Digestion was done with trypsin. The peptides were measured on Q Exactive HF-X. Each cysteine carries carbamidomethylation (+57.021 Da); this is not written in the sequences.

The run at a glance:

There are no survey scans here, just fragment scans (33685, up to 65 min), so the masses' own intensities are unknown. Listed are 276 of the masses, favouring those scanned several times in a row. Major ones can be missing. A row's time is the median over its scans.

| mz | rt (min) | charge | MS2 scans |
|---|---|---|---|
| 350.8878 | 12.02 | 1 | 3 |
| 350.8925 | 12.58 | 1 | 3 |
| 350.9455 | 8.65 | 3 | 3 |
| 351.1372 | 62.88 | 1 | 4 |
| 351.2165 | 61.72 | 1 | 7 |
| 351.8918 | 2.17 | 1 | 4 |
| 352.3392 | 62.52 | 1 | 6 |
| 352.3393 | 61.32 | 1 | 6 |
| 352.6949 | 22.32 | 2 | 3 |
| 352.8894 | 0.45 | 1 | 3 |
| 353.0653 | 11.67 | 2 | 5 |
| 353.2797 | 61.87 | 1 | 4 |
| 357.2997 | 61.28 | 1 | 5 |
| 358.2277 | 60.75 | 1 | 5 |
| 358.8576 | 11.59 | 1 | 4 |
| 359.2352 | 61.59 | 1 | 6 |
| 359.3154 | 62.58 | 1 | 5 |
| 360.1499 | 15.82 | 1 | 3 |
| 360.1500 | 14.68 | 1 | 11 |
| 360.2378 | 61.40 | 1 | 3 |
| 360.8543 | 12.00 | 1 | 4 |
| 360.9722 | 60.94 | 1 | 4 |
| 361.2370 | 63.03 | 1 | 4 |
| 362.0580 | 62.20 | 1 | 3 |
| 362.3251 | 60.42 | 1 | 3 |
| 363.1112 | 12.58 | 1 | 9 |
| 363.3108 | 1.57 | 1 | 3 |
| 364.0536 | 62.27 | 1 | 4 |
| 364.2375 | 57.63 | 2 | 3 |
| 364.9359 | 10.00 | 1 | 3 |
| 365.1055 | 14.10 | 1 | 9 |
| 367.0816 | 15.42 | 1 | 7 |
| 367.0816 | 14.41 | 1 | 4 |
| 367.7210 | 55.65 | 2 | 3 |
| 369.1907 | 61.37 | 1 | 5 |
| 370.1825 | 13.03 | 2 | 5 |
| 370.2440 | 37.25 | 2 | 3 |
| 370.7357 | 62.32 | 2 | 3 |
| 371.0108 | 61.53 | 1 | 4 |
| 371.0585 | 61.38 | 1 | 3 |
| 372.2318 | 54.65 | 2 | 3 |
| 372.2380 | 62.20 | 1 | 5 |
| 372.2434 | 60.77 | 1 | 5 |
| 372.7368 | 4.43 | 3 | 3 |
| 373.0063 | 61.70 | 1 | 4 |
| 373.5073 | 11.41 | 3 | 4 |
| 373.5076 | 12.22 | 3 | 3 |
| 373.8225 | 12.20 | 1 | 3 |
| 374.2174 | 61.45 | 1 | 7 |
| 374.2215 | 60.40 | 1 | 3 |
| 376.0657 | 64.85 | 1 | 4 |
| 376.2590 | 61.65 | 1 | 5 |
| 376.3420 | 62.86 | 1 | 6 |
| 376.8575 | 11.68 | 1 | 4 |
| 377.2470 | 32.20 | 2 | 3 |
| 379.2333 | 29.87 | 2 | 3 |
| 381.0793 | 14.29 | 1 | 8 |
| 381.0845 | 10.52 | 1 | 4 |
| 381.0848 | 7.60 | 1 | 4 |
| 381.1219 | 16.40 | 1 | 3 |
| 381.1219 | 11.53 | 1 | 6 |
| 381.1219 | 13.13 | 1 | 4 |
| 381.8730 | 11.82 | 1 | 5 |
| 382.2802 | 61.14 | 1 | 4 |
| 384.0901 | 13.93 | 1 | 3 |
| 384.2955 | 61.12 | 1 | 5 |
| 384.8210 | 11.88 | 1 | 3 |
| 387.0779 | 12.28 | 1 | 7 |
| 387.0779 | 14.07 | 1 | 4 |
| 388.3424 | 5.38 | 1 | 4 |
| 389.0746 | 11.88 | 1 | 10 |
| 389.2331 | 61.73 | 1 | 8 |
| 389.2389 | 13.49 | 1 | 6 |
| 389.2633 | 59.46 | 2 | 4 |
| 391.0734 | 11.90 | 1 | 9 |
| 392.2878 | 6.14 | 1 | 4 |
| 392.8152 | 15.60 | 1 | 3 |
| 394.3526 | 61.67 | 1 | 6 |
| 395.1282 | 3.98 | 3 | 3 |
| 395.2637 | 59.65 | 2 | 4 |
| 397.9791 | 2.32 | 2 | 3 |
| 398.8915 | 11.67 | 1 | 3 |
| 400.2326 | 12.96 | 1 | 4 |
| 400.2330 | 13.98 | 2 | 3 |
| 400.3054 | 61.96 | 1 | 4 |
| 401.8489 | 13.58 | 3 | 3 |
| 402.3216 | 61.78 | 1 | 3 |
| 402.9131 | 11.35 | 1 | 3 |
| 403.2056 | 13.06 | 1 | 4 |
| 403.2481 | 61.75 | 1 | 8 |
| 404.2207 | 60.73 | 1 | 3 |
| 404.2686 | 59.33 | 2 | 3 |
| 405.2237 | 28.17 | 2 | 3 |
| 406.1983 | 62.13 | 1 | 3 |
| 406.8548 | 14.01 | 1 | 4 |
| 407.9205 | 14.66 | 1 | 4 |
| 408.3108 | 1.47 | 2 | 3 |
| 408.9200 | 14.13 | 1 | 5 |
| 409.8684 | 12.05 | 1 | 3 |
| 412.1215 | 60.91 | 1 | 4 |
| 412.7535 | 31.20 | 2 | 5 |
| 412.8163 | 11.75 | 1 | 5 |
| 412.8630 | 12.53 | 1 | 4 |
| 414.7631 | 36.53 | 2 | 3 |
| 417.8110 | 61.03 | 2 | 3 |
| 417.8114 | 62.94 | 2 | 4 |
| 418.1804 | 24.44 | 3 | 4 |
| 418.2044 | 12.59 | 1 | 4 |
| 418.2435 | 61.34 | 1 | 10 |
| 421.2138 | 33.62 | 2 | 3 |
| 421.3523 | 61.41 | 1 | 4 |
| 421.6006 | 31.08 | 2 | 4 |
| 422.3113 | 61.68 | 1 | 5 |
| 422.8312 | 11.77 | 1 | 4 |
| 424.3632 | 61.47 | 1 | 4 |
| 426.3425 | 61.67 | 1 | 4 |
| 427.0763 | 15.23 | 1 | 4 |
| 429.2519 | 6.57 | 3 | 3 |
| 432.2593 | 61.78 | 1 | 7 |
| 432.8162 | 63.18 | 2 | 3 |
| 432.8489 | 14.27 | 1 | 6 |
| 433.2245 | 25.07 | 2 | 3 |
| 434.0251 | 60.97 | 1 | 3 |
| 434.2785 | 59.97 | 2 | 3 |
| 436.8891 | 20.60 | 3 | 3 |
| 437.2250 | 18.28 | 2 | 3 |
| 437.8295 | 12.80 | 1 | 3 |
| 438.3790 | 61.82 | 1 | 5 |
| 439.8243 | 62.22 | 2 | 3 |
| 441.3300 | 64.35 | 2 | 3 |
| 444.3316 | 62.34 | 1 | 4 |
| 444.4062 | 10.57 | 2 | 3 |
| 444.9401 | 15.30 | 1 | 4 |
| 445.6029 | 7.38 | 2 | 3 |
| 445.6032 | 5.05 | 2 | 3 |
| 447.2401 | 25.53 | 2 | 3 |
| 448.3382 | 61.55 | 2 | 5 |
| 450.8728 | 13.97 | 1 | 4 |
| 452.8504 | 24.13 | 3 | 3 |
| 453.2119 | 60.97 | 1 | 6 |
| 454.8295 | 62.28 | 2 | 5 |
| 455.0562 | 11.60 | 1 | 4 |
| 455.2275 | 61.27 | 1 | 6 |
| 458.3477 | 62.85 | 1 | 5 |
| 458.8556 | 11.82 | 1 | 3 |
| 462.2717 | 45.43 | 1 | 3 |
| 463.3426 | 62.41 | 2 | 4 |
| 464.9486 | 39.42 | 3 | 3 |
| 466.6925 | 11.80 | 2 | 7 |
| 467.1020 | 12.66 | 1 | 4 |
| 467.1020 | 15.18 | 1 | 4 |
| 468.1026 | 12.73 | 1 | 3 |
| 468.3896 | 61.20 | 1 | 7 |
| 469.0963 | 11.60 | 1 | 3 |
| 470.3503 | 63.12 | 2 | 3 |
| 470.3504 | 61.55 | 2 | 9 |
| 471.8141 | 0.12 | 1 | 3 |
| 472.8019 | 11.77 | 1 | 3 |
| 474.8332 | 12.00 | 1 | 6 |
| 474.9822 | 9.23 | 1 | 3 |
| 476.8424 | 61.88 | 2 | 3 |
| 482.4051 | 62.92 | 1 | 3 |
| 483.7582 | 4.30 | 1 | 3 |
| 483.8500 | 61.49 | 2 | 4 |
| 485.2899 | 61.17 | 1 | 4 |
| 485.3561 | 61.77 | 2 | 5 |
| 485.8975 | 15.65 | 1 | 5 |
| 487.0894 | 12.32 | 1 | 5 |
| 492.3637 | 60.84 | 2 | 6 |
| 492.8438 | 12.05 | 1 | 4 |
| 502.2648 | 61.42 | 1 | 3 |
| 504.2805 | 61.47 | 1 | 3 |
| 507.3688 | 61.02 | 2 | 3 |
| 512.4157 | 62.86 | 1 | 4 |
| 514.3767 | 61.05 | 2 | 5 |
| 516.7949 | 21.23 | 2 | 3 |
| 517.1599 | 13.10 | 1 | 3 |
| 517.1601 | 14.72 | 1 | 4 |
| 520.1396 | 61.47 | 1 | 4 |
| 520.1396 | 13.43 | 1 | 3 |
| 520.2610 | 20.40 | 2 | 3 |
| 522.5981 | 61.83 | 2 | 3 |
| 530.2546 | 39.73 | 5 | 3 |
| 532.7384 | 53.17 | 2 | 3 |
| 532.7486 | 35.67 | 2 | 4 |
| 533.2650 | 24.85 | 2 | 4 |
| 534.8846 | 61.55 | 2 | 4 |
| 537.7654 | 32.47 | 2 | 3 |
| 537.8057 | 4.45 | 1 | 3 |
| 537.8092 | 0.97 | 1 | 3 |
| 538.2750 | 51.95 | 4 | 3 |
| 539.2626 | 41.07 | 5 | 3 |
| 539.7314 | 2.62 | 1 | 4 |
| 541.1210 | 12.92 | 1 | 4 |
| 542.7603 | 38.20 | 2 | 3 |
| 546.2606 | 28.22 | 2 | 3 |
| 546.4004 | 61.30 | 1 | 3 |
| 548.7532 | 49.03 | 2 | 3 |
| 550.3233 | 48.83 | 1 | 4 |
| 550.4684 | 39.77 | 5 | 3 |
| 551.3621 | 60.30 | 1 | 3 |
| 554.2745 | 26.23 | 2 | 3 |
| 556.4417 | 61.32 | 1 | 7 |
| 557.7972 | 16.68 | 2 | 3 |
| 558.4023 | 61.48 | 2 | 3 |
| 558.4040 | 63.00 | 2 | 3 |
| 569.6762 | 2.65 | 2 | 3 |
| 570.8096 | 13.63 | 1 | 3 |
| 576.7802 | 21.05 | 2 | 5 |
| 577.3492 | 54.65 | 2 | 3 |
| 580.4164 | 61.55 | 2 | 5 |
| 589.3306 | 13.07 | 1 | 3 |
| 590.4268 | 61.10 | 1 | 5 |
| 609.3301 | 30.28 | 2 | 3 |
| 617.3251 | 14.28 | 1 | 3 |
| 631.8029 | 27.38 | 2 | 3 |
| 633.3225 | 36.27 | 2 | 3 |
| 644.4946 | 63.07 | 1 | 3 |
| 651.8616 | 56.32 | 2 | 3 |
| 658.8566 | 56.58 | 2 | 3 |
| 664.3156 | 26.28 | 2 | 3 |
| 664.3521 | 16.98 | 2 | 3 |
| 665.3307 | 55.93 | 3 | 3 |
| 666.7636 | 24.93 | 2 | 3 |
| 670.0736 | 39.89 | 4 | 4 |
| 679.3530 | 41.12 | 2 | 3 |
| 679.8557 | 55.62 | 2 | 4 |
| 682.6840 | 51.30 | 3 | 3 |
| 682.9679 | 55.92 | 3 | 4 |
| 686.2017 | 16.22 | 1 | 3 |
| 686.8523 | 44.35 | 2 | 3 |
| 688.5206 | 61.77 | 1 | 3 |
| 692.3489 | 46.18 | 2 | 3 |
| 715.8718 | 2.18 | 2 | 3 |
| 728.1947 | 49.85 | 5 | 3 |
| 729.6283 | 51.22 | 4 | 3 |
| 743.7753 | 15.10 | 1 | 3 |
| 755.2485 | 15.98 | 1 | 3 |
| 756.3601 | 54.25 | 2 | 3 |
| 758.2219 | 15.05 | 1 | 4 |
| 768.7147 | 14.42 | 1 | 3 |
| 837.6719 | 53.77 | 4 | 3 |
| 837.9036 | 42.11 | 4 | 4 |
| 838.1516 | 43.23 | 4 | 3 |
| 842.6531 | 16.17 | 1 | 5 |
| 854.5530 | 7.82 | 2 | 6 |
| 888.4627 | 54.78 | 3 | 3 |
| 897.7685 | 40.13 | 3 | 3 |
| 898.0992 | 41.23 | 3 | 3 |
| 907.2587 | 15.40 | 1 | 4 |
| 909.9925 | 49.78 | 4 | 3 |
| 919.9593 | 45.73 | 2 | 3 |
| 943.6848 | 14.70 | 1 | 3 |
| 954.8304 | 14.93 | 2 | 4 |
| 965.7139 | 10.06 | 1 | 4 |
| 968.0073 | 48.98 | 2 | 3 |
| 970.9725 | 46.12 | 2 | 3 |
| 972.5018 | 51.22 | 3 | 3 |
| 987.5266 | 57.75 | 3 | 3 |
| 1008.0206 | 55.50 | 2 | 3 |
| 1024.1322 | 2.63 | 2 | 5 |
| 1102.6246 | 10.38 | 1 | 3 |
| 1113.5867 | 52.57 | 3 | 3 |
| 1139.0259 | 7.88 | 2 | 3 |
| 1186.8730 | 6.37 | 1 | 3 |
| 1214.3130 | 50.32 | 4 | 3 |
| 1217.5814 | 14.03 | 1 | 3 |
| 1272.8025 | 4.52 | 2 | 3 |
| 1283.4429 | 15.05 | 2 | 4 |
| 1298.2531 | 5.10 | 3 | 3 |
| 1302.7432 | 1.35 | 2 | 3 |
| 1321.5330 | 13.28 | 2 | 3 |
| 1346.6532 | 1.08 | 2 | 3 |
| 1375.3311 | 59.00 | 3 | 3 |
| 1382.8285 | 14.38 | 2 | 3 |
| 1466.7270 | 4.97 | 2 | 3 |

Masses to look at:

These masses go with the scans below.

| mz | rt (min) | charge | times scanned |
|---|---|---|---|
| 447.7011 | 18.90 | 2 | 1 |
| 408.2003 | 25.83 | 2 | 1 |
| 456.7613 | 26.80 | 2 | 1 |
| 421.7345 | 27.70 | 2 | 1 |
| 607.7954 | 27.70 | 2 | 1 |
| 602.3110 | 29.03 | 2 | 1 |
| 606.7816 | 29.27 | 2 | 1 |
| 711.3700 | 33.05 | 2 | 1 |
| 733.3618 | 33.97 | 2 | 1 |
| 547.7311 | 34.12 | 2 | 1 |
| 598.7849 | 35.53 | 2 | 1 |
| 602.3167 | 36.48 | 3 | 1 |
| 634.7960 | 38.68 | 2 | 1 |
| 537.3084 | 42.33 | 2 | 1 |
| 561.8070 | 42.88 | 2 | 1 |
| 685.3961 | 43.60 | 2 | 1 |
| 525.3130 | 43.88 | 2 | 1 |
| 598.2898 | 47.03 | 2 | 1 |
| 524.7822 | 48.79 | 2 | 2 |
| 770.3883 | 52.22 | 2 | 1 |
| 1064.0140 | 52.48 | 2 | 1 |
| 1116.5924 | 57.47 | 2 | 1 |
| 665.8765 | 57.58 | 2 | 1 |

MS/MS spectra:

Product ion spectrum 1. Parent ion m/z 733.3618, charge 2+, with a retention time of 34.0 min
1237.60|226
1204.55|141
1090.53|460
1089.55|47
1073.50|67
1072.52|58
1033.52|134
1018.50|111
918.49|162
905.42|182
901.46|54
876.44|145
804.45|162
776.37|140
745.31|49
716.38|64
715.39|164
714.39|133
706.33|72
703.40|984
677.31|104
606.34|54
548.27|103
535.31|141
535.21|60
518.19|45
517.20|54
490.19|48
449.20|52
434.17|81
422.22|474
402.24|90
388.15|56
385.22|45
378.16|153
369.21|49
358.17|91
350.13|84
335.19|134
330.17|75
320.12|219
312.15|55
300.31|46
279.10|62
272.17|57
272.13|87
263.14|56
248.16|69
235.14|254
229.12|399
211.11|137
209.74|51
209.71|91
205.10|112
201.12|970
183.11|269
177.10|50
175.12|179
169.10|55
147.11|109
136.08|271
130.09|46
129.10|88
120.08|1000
Best candidate: EVFGDNTPAISSTK (0.99)
Labelled peaks: [(120.08, "immonium F"), (129.10, "y1-H2O"), (130.09, "y1-NH3"), (147.11, "y1"), (169.10, "internal PA"), (177.10, "internal FG-CO"), (201.12, "a2"), (205.10, "internal FG"), (211.11, "b2-H2O"), (229.12, "b2"), (248.16, "y2"), (320.12, "internal FGD"), (335.19, "y3"), (358.17, "b3-H2O"), (369.21, "internal PAIS"), (388.15, "internal GDNT"), (422.22, "y4"), (434.17, "internal FGDN"), (535.31, "y5"), (606.34, "y6"), (703.40, "y7"), (745.31, "b7-H2O"), (804.45, "y8"), (901.46, "y9-NH3"), (918.49, "y9"), (1033.52, "y10"), (1072.52, "y11-H2O"), (1073.50, "y11-NH3"), (1090.53, "y11"), (1237.60, "y12")]

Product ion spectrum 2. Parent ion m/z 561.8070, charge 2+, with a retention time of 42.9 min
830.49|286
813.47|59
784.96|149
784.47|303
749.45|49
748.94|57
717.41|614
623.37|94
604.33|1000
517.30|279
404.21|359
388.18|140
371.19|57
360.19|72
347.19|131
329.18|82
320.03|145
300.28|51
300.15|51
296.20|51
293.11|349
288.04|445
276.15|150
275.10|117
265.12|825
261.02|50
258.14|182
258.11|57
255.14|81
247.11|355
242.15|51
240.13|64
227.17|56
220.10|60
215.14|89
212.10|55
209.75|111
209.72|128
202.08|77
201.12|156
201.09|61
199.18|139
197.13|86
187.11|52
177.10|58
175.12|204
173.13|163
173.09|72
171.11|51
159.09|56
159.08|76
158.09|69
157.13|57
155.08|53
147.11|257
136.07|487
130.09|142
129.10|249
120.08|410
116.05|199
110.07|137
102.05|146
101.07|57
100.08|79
Best candidate: EYLLSLGAEK (0.99)
Labelled peaks: [(102.05, "a1"), (129.10, "y1-H2O"), (130.09, "y1-NH3"), (136.07, "immonium Y"), (147.11, "y1"), (171.11, "internal LG"), (173.09, "internal AE-CO"), (173.13, "internal LS-CO"), (199.18, "internal LL-CO"), (201.09, "internal AE"), (201.12, "internal LS"), (227.17, "internal LL"), (242.15, "internal LGA"), (258.11, "internal GAE"), (258.14, "y2-H2O"), (265.12, "a2"), (275.10, "b2-H2O"), (276.15, "y2"), (293.11, "b2"), (329.18, "y3-H2O"), (347.19, "y3"), (371.19, "internal LGAE"), (388.18, "b3-H2O"), (404.21, "y4"), (517.30, "y5"), (604.33, "y6"), (717.41, "y7"), (813.47, "y8-NH3"), (830.49, "y8")]

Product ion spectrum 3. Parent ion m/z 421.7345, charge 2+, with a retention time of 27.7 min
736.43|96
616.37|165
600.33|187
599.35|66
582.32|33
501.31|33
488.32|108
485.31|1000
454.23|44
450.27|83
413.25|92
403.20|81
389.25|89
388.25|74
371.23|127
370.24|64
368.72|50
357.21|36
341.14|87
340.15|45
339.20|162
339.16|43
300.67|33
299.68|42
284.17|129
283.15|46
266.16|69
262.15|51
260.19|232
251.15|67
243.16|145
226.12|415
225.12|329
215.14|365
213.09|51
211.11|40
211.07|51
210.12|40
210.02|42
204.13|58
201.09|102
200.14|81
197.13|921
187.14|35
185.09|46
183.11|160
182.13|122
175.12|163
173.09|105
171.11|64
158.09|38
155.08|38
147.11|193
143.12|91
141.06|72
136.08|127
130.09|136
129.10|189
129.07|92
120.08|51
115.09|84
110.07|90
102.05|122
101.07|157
Best candidate: ELDPQLK (0.99)
Labelled peaks: [(101.07, "immonium Q"), (102.05, "a1"), (129.10, "y1-H2O"), (130.09, "y1-NH3"), (147.11, "y1"), (215.14, "a2"), (225.12, "b2-H2O"), (243.16, "y4²⁺"), (260.19, "y2"), (300.67, "y5²⁺"), (339.20, "internal PQL"), (340.15, "b3-H2O"), (341.14, "internal DPQ"), (357.21, "y6²⁺"), (370.24, "y3-H2O"), (371.23, "y3-NH3"), (388.25, "y3"), (454.23, "internal LDPQ"), (485.31, "y4"), (582.32, "y5-H2O"), (600.33, "y5")]

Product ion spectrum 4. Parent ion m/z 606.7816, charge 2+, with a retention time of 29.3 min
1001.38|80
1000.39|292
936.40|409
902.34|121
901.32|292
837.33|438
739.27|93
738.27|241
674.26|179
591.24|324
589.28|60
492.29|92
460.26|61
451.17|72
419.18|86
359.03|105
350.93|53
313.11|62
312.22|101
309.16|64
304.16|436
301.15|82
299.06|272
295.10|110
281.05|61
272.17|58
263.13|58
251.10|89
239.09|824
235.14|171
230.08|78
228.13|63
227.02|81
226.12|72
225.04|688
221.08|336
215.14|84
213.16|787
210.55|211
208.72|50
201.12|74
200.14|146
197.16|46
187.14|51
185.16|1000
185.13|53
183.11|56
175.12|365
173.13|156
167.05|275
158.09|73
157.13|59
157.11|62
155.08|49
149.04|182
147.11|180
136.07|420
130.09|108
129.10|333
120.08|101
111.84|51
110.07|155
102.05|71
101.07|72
Best candidate: LVVYM[Oxidation]GDDER (0.99)
Labelled peaks: [(102.05, "immonium E"), (136.07, "immonium Y"), (157.11, "y1-H2O"), (158.09, "y1-NH3"), (175.12, "y1"), (185.16, "a2"), (213.16, "b2"), (304.16, "y2"), (312.22, "b3"), (419.18, "y3"), (451.17, "y7²⁺"), (591.24, "y5"), (674.26, "y6-CH4SO"), (738.27, "y6"), (837.33, "y7-CH4SO"), (901.32, "y7"), (936.40, "y8-CH4SO"), (1000.39, "y8")]

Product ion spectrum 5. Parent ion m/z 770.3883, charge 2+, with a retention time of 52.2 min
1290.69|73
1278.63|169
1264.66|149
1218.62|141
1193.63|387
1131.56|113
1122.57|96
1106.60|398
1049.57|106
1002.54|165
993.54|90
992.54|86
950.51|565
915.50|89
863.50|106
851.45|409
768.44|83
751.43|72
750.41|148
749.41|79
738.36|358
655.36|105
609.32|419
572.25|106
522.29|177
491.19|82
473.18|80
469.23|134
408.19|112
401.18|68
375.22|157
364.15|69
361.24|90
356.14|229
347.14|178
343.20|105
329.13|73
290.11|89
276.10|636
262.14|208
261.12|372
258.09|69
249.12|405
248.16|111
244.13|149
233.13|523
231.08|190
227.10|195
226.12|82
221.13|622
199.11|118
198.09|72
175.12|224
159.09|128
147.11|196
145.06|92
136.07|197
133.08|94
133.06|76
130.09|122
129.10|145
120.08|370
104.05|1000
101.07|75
Best candidate: SGMASGVVIESFLDK (0.99)
Labelled peaks: [(104.05, "immonium M"), (120.08, "immonium F"), (129.10, "y1-H2O"), (130.09, "y1-NH3"), (145.06, "b2"), (147.11, "y1"), (244.13, "y2-H2O"), (258.09, "b3-H2O"), (262.14, "y2"), (276.10, "b3"), (290.11, "internal MAS"), (329.13, "b4-H2O"), (343.20, "internal SGVV"), (347.14, "b4"), (364.15, "internal ESF"), (375.22, "y3"), (473.18, "b6-H2O"), (491.19, "b6"), (522.29, "y4"), (572.25, "b7-H2O"), (609.32, "y5"), (738.36, "y6"), (851.45, "y7"), (950.51, "y8"), (1049.57, "y9"), (1106.60, "y10"), (1193.63, "y11"), (1264.66, "y12"), (1278.63, "b13")]

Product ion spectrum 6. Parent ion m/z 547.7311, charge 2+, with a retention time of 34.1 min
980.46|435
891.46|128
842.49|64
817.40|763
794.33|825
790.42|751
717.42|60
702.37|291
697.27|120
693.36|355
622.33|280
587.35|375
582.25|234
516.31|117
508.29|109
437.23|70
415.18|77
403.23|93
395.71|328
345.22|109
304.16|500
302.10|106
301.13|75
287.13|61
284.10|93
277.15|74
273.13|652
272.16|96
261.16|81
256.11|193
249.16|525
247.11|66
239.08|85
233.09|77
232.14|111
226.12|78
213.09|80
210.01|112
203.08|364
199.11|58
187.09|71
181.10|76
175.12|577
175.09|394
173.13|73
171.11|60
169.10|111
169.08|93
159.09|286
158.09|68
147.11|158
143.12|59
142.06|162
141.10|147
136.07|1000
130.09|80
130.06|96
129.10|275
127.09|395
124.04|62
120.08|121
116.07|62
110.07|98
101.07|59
Best candidate: NWPDYDER (0.85) / other (0.15)
Labelled peaks: [(136.07, "immonium Y"), (158.09, "y1-NH3"), (159.09, "immonium W"), (175.12, "y1"), (273.13, "a2"), (284.10, "b2-NH3"), (287.13, "y2-NH3"), (301.13, "b2"), (304.16, "y2"), (582.25, "y4"), (697.27, "y5"), (794.33, "y6")]

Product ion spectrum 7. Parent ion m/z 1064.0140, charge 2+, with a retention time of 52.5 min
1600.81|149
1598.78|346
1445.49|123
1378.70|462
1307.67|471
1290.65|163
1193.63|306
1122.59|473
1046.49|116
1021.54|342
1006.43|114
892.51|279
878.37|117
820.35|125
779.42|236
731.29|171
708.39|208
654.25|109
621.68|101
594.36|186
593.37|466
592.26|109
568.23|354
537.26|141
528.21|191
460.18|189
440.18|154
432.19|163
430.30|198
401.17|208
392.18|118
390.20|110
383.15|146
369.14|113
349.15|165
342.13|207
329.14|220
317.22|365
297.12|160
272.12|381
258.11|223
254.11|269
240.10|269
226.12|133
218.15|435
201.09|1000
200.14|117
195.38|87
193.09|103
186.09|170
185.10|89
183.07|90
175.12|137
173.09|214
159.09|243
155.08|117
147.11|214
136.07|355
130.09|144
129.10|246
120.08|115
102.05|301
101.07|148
Best candidate: EAAEQGYANATELADYLVAK (0.99)
Labelled peaks: [(101.07, "immonium Q"), (102.05, "a1"), (129.10, "y1-H2O"), (130.09, "y1-NH3"), (136.07, "immonium Y"), (147.11, "y1"), (173.09, "a2"), (183.07, "b2-H2O"), (186.09, "internal QG"), (200.14, "y2-H2O"), (201.09, "b2"), (218.15, "y2"), (240.10, "internal EQ-H2O"), (254.11, "b3-H2O"), (258.11, "internal EQ"), (272.12, "b3"), (317.22, "y3"), (329.14, "internal AEQ"), (349.15, "internal QGY"), (383.15, "b4-H2O"), (392.18, "internal DYL"), (401.17, "b4"), (430.30, "y4"), (568.23, "b6-H2O"), (593.37, "y5"), (708.39, "y6"), (731.29, "b7-H2O"), (779.42, "y7"), (820.35, "b8"), (892.51, "y8"), (1021.54, "y9"), (1122.59, "y10"), (1193.63, "y11"), (1290.65, "y12-NH3"), (1307.67, "y12"), (1378.70, "y13"), (1598.78, "y15")]

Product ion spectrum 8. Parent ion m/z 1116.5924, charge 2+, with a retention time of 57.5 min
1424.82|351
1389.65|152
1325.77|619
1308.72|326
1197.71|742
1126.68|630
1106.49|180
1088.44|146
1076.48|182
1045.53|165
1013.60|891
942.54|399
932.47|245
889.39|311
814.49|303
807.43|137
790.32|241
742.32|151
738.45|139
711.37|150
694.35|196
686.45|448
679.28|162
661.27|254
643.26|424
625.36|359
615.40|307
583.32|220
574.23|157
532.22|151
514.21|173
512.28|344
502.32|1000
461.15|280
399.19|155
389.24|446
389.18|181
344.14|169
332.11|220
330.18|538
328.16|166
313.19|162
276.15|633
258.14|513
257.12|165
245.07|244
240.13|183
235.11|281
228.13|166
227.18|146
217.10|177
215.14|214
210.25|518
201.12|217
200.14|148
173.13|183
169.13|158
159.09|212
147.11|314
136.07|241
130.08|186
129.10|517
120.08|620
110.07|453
Best candidate: FSLTDDEVQALAQQAILIEK (0.99)
Labelled peaks: [(120.08, "immonium F"), (129.10, "y1-H2O"), (130.08, "y1-NH3"), (147.11, "y1"), (173.13, "internal SL-CO"), (200.14, "internal VQ-CO"), (201.12, "internal SL"), (215.14, "internal LT"), (217.10, "b2-H2O"), (227.18, "internal IL"), (228.13, "internal VQ"), (235.11, "b2"), (245.07, "internal DE"), (257.12, "internal QQ"), (258.14, "y2-H2O"), (276.15, "y2"), (313.19, "internal QAL"), (328.16, "internal AQQ"), (330.18, "b3-H2O"), (332.11, "internal TDD"), (344.14, "internal DEV"), (389.24, "y3"), (461.15, "internal TDDE"), (502.32, "y4"), (615.40, "y5"), (661.27, "b6-H2O"), (679.28, "b6"), (686.45, "y6"), (790.32, "b7-H2O"), (814.49, "y7"), (889.39, "b8-H2O"), (942.54, "y8"), (1013.60, "y9"), (1106.49, "b10"), (1126.68, "y10"), (1197.71, "y11"), (1308.72, "y12-NH3"), (1325.77, "y12"), (1424.82, "y13")]

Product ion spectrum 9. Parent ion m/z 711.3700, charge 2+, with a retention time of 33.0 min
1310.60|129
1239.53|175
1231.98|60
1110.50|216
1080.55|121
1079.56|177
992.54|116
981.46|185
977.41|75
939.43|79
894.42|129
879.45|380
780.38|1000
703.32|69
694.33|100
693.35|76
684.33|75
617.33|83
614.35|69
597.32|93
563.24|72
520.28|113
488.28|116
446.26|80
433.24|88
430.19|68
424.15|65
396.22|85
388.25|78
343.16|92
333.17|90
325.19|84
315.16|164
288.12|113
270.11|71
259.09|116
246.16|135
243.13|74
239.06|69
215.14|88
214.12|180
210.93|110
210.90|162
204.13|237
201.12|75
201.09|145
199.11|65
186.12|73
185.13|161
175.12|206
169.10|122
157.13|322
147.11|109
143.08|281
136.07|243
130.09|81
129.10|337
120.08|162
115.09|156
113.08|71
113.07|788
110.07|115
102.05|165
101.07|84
Best candidate: AAAESIVPYSSGAAK (0.99)
Labelled peaks: [(102.05, "immonium E"), (115.09, "a2"), (129.10, "y1-H2O"), (130.09, "y1-NH3"), (136.07, "immonium Y"), (143.08, "b2"), (147.11, "y1"), (186.12, "a3"), (201.12, "y2-NH3"), (214.12, "b3"), (270.11, "internal AES-H2O"), (288.12, "internal AES"), (315.16, "a4"), (343.16, "b4"), (430.19, "b5"), (433.24, "y5"), (520.28, "y6"), (563.24, "internal PYSSGA"), (780.38, "y8"), (879.45, "y9"), (992.54, "y10"), (1079.56, "y11")]

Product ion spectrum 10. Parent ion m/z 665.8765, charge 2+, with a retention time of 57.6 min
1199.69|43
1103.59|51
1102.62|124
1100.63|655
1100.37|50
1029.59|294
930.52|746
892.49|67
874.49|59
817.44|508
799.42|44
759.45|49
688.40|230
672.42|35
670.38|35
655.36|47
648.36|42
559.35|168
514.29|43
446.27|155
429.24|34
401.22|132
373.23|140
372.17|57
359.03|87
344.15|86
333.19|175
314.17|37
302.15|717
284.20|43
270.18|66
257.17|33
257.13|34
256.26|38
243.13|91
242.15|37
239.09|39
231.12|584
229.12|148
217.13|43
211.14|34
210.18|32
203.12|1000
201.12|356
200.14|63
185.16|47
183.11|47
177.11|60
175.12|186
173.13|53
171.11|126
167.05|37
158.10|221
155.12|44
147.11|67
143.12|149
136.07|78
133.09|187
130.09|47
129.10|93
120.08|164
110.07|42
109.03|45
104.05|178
Best candidate: MVAVIEELLGTR (0.99)
Labelled peaks: [(104.05, "immonium M"), (143.12, "internal VA-CO"), (171.11, "internal VA"), (175.12, "y1"), (203.12, "a2"), (231.12, "b2"), (243.13, "internal IE"), (270.18, "internal VAV"), (284.20, "internal AVI"), (302.15, "b3"), (333.19, "y3"), (372.17, "internal IEE"), (373.23, "a4"), (401.22, "b4"), (446.27, "y4"), (559.35, "y5"), (670.38, "y6-H2O"), (688.40, "y6"), (799.42, "y7-H2O"), (817.44, "y7"), (930.52, "y8"), (1029.59, "y9"), (1100.63, "y10"), (1199.69, "y11")]

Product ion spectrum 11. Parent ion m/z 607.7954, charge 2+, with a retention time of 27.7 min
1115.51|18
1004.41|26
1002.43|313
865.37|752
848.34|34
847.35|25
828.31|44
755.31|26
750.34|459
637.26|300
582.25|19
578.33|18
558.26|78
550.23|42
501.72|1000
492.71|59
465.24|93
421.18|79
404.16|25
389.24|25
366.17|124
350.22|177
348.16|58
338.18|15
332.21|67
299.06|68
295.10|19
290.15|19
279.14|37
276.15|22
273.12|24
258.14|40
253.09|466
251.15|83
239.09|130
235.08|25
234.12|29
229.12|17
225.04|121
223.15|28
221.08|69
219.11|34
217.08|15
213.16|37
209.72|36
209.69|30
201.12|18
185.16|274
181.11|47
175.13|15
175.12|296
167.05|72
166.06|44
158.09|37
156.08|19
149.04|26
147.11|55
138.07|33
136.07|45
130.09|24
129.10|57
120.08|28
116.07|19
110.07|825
Best candidate: VIHDISEMDR (0.99)
Labelled peaks: [(110.07, "immonium H"), (158.09, "y1-NH3"), (175.12, "y1"), (185.16, "a2"), (201.12, "internal IS"), (213.16, "b2"), (217.08, "internal SE"), (223.15, "internal IH-CO"), (229.12, "internal DI"), (251.15, "internal IH"), (253.09, "internal HD"), (273.12, "y2-NH3"), (290.15, "y2"), (332.21, "b3-H2O"), (350.22, "b3"), (366.17, "internal IHD"), (404.16, "y3-NH3"), (421.18, "y3"), (465.24, "b4"), (492.71, "y8-H2O²⁺"), (501.72, "y8²⁺"), (550.23, "y4"), (558.26, "y9²⁺"), (578.33, "b5"), (637.26, "y5"), (750.34, "y6"), (847.35, "y7-H2O"), (848.34, "y7-NH3"), (865.37, "y7"), (1002.43, "y8"), (1115.51, "y9")]

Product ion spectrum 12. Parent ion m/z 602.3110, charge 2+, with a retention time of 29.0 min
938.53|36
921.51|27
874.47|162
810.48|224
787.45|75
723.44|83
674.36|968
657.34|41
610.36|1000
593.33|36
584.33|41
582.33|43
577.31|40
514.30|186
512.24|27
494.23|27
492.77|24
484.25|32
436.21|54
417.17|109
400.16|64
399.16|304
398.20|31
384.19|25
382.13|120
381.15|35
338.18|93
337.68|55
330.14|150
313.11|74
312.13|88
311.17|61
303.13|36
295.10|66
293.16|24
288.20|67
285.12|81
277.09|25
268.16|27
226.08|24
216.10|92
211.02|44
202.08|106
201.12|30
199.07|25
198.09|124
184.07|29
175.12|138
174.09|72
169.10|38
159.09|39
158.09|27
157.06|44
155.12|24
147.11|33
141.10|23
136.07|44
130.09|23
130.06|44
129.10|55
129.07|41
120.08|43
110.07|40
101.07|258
Best candidate: NSQSIPAAM[Oxidation]LR (0.99)
Labelled peaks: [(101.07, "immonium Q"), (141.10, "internal PA-CO"), (158.09, "y1-NH3"), (169.10, "internal PA"), (174.09, "a2"), (175.12, "y1"), (184.07, "b2-H2O"), (198.09, "internal SQ-H2O"), (201.12, "internal SI"), (202.08, "b2"), (216.10, "internal SQ"), (285.12, "internal SQS-H2O"), (288.20, "y2"), (303.13, "internal SQS"), (312.13, "b3-H2O"), (313.11, "b3-NH3"), (330.14, "b3"), (337.68, "y6²⁺"), (399.16, "b4-H2O"), (417.17, "b4"), (492.77, "y9-H2O²⁺"), (512.24, "b5-H2O"), (577.31, "y5"), (610.36, "y6-CH4SO"), (657.34, "y6-NH3"), (674.36, "y6"), (723.44, "y7-CH4SO"), (787.45, "y7"), (810.48, "y8-CH4SO"), (874.47, "y8"), (938.53, "y9-CH4SO")]

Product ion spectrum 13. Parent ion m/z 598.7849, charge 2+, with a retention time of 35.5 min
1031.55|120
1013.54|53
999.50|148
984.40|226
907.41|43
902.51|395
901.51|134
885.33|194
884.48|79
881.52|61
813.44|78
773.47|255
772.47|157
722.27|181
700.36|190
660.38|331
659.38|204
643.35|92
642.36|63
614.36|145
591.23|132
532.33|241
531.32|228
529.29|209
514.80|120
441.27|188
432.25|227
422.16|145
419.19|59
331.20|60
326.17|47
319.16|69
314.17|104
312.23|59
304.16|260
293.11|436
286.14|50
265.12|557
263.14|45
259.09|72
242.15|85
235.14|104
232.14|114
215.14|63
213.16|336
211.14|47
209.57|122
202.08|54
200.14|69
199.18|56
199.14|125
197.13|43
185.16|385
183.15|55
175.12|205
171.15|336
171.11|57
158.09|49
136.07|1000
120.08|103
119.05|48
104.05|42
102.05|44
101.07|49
Compared with scan 4, the neutral mass is about 15.99 Da lighter. Recurring here: that scan's b2, b3, y1, y2, y3 and y5. Shifted by that mass: scan 4's y6 to 722.27, y7 to 885.33, y8 to 984.40.
Best candidate: LVVYMGDDER (0.99)
Labelled peaks: [(102.05, "immonium E"), (104.05, "immonium M"), (136.07, "immonium Y"), (158.09, "y1-NH3"), (175.12, "y1"), (185.16, "a2"), (213.16, "b2"), (304.16, "y2"), (312.23, "b3"), (419.19, "y3"), (591.23, "y5"), (722.27, "y6"), (885.33, "y7"), (984.40, "y8")]

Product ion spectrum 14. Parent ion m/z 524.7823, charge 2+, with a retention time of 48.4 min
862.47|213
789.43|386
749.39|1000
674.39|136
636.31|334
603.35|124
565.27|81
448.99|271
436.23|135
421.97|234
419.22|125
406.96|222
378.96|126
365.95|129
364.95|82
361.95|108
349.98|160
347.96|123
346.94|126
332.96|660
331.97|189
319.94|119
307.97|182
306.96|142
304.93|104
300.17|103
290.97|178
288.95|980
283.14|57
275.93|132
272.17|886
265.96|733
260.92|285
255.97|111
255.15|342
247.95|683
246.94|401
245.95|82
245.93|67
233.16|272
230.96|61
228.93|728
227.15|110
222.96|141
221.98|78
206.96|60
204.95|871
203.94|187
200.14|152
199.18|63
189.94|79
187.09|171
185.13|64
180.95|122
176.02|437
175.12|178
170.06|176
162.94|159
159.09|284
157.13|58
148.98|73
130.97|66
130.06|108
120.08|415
Best candidate: WILAEFNR (0.99)
Labelled peaks: [(120.08, "immonium F"), (159.09, "immonium W"), (175.12, "y1"), (272.17, "a2"), (300.17, "b2"), (436.23, "y3"), (565.27, "y4"), (636.31, "y5"), (749.39, "y6"), (862.47, "y7")]

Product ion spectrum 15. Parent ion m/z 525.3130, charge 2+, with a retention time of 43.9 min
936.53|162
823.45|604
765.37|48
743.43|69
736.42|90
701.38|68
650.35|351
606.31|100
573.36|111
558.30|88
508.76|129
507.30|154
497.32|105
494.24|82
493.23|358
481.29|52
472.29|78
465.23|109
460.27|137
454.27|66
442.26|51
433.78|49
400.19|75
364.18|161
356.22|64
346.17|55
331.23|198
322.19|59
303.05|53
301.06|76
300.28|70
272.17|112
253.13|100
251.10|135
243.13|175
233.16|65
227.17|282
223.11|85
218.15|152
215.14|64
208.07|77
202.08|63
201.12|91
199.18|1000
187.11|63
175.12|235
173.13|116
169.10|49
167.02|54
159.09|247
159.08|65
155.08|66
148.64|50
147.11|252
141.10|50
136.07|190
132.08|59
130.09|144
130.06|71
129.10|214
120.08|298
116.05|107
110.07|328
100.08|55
Best candidate: ILSYIEIAK (0.45) / ILSYLEIAK (0.45)
Labelled peaks (top candidate): [(129.10, "y1-H2O"), (130.09, "y1-NH3"), (136.07, "immonium Y"), (147.11, "y1"), (199.18, "a2"), (201.12, "y2-NH3"), (218.15, "y2"), (227.17, "b2"), (331.23, "y3"), (346.17, "internal LSY-H2O"), (356.22, "internal IEI"), (364.18, "internal LSY"), (442.26, "y4-H2O"), (460.27, "y4"), (493.23, "internal SYIE"), (573.36, "y5"), (701.38, "b6-H2O"), (736.42, "y6"), (823.45, "y7"), (936.53, "y8")]

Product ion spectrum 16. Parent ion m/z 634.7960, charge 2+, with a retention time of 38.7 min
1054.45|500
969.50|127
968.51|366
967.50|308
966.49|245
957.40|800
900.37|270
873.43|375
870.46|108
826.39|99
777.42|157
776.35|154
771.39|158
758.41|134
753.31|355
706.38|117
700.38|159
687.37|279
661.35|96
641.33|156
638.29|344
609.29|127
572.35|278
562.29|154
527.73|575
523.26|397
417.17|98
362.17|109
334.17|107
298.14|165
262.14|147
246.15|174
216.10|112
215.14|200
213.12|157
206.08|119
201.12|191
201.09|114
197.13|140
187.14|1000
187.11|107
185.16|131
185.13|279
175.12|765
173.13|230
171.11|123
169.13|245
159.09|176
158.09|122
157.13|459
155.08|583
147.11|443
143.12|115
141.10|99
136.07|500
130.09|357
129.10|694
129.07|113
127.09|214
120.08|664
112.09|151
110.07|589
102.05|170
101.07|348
Best candidate: TIPGFDDYNAR (0.99)
Labelled peaks: [(112.09, "immonium R-NH3"), (120.08, "immonium F"), (136.07, "immonium Y"), (158.09, "y1-NH3"), (175.12, "y1"), (187.14, "a2"), (197.13, "b2-H2O"), (215.14, "b2"), (246.15, "y2"), (417.17, "internal PGFD"), (523.26, "y4"), (527.73, "y9²⁺"), (638.29, "y5"), (753.31, "y6"), (900.37, "y7"), (957.40, "y8"), (1054.45, "y9")]

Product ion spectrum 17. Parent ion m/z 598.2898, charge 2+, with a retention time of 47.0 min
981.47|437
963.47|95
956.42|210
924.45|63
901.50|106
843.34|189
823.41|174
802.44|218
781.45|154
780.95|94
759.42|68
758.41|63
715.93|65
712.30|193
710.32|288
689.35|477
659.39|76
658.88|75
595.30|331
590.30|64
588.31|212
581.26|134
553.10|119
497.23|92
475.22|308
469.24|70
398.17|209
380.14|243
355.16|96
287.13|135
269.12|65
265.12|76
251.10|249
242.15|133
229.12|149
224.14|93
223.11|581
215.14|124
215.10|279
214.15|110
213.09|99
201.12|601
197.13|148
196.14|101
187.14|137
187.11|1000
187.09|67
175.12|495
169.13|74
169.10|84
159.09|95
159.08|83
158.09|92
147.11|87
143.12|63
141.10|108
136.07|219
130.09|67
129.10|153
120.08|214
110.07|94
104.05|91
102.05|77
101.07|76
Best candidate: DVGTLDAYWR (0.99)
Labelled peaks: [(136.07, "immonium Y"), (158.09, "y1-NH3"), (159.09, "immonium W"), (175.12, "y1"), (187.11, "a2"), (215.10, "b2"), (355.16, "b4-H2O"), (595.30, "y4"), (710.32, "y5"), (823.41, "y6"), (924.45, "y7"), (963.47, "y8-H2O"), (981.47, "y8")]

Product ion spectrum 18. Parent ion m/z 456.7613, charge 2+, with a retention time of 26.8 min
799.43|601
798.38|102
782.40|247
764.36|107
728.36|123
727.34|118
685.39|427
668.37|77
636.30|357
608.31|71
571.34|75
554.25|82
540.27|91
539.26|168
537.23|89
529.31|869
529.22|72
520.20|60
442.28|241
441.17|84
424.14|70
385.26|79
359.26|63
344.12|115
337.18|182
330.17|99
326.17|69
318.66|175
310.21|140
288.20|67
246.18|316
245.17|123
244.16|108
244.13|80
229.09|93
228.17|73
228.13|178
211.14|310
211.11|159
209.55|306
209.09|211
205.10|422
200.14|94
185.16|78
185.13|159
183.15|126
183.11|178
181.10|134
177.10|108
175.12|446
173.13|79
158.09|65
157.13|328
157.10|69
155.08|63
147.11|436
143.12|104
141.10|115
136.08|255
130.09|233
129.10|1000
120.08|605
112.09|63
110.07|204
Best candidate: INNDPLVK (0.99)
Labelled peaks: [(129.10, "y1-H2O"), (130.09, "y1-NH3"), (147.11, "y1"), (200.14, "a2"), (211.11, "b2-NH3"), (228.13, "b2"), (228.17, "y2-H2O"), (246.18, "y2"), (310.21, "internal PLV"), (326.17, "internal DPL"), (344.12, "internal NND"), (359.26, "y3"), (441.17, "internal NNDP"), (537.23, "b5-NH3"), (554.25, "b5"), (571.34, "y5"), (685.39, "y6"), (782.40, "y7-NH3"), (799.43, "y7")]

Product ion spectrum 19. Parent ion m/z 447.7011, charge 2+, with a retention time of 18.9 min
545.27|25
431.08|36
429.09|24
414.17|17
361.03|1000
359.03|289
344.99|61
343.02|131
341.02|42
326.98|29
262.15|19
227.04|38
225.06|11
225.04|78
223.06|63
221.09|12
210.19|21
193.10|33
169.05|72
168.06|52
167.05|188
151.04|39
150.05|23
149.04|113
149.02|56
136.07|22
Best candidate: GYEPADSR (0.45) / other (0.55)
Labelled peaks: [(136.07, "immonium Y"), (193.10, "a2"), (221.09, "b2"), (262.15, "y2"), (545.27, "y5")]

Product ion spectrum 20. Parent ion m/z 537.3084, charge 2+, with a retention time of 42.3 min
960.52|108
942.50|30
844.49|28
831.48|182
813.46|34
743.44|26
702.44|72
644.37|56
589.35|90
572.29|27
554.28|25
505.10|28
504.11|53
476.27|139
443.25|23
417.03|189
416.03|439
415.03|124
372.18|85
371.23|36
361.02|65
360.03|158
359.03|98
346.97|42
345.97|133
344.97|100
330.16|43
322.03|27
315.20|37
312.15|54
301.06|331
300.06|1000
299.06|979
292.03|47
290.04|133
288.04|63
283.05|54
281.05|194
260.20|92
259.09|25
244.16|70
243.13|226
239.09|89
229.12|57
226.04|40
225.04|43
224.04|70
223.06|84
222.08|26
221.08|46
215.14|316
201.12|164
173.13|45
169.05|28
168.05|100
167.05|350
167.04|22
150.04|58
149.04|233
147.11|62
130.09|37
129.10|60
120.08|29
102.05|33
Best candidate: IEELISELK (0.99)
Labelled peaks: [(102.05, "immonium E"), (129.10, "y1-H2O"), (130.09, "y1-NH3"), (147.11, "y1"), (215.14, "a2"), (243.13, "b2"), (260.20, "y2"), (371.23, "y3-H2O"), (372.18, "b3"), (476.27, "y4"), (589.35, "y5"), (702.44, "y6"), (831.48, "y7"), (960.52, "y8")]

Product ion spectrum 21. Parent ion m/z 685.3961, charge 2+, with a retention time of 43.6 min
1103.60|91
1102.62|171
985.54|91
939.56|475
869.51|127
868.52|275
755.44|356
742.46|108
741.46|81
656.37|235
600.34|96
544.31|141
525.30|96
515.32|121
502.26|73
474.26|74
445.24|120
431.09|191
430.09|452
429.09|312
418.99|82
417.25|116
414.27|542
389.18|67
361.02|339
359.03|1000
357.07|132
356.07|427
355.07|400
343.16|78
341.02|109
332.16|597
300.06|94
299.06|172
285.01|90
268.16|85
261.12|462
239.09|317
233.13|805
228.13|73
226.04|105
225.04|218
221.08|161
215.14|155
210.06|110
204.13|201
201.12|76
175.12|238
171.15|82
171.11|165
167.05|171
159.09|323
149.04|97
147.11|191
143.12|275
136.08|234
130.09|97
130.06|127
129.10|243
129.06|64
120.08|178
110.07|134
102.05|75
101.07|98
Best candidate: GLPYAIVNQPLGK (0.99)
Labelled peaks: [(101.07, "immonium Q"), (129.10, "y1-H2O"), (130.09, "y1-NH3"), (136.08, "immonium Y"), (143.12, "a2"), (147.11, "y1"), (171.11, "b2"), (204.13, "y2"), (268.16, "b3"), (332.16, "internal PYA"), (414.27, "y4"), (445.24, "internal LPYA"), (502.26, "b5"), (525.30, "y5-NH3"), (544.31, "internal PYAIV"), (600.34, "y11²⁺"), (656.37, "y6"), (755.44, "y7"), (868.52, "y8"), (939.56, "y9"), (1102.62, "y10")]

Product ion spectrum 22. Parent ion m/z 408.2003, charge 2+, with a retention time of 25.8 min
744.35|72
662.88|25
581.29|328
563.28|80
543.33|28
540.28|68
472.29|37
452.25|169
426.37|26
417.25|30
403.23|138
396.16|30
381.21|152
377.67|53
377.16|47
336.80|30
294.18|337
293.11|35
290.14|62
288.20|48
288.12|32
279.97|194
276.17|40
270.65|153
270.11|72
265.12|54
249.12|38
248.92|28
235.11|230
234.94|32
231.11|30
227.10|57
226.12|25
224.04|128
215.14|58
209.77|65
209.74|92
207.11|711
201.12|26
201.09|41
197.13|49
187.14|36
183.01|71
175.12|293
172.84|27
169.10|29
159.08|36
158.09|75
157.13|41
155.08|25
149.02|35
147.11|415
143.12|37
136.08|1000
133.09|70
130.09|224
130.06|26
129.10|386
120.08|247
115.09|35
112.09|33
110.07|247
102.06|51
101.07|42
Best candidate: AYEASFK (0.99)
Labelled peaks: [(102.06, "immonium E"), (120.08, "immonium F"), (129.10, "y1-H2O"), (130.09, "y1-NH3"), (136.08, "immonium Y"), (147.11, "y1"), (159.08, "internal AS"), (201.09, "internal EA"), (207.11, "a2"), (235.11, "b2"), (265.12, "internal YE-CO"), (270.11, "internal EAS-H2O"), (276.17, "y2-H2O"), (288.12, "internal EAS"), (293.11, "internal YE"), (294.18, "y2"), (381.21, "y3"), (452.25, "y4"), (563.28, "y5-H2O"), (581.29, "y5"), (744.35, "y6")]

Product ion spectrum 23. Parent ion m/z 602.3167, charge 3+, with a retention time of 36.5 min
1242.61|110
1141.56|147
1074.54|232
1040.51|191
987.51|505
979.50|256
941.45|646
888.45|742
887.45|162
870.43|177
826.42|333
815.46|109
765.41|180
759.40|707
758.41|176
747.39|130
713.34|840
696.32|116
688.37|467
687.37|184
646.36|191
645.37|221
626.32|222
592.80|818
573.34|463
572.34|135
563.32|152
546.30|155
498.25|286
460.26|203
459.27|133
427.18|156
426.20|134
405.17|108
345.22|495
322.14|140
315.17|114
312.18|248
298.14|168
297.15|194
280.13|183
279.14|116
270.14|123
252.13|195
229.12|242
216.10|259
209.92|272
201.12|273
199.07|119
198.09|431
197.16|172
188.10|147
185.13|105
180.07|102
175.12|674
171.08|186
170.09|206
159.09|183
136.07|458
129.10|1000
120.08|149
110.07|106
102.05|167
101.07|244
Best candidate: KITGYTTVDISQWHR (0.99)
Labelled peaks: [(101.07, "immonium Q"), (110.07, "immonium H"), (136.07, "immonium Y"), (159.09, "immonium W"), (175.12, "y1"), (312.18, "y2"), (322.14, "internal TGY"), (498.25, "y3"), (546.30, "b5-NH3"), (563.32, "b5"), (626.32, "y4"), (646.36, "b6-H2O"), (696.32, "y5-NH3"), (713.34, "y5"), (747.39, "b13²⁺"), (765.41, "b7"), (826.42, "y6"), (941.45, "y7"), (979.50, "b9"), (1040.51, "y8"), (1141.56, "y9"), (1242.61, "y10")]

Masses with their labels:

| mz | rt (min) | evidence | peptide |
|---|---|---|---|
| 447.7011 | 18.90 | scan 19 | GYEPADSR (only a guess) |
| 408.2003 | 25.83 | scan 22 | AYEASFK |
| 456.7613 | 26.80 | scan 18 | INNDPLVK |
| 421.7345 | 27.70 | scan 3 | ELDPQLK |
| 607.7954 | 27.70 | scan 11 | VIHDISEMDR |
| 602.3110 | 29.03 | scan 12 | NSQSIPAAM[Oxidation]LR |
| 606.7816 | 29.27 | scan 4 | LVVYM[Oxidation]GDDER |
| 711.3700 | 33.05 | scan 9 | AAAESIVPYSSGAAK |
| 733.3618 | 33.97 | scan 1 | EVFGDNTPAISSTK |
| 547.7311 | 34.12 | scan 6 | NWPDYDER |
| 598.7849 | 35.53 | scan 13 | LVVYMGDDER |
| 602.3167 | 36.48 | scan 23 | KITGYTTVDISQWHR |
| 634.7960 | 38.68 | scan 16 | TIPGFDDYNAR |
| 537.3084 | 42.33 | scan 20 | IEELISELK |
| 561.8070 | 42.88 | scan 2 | EYLLSLGAEK |
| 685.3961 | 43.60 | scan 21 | GLPYAIVNQPLGK |
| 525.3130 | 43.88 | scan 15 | ILSYIEIAK (I or L uncertain) |
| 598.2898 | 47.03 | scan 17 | DVGTLDAYWR |
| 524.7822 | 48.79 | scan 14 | WILAEFNR |
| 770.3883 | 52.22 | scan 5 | SGMASGVVIESFLDK |
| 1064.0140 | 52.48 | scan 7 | EAAEQGYANATELADYLVAK |
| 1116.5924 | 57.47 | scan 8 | FSLTDDEVQALAQQAILIEK |
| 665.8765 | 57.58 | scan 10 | MVAVIEELLGTR |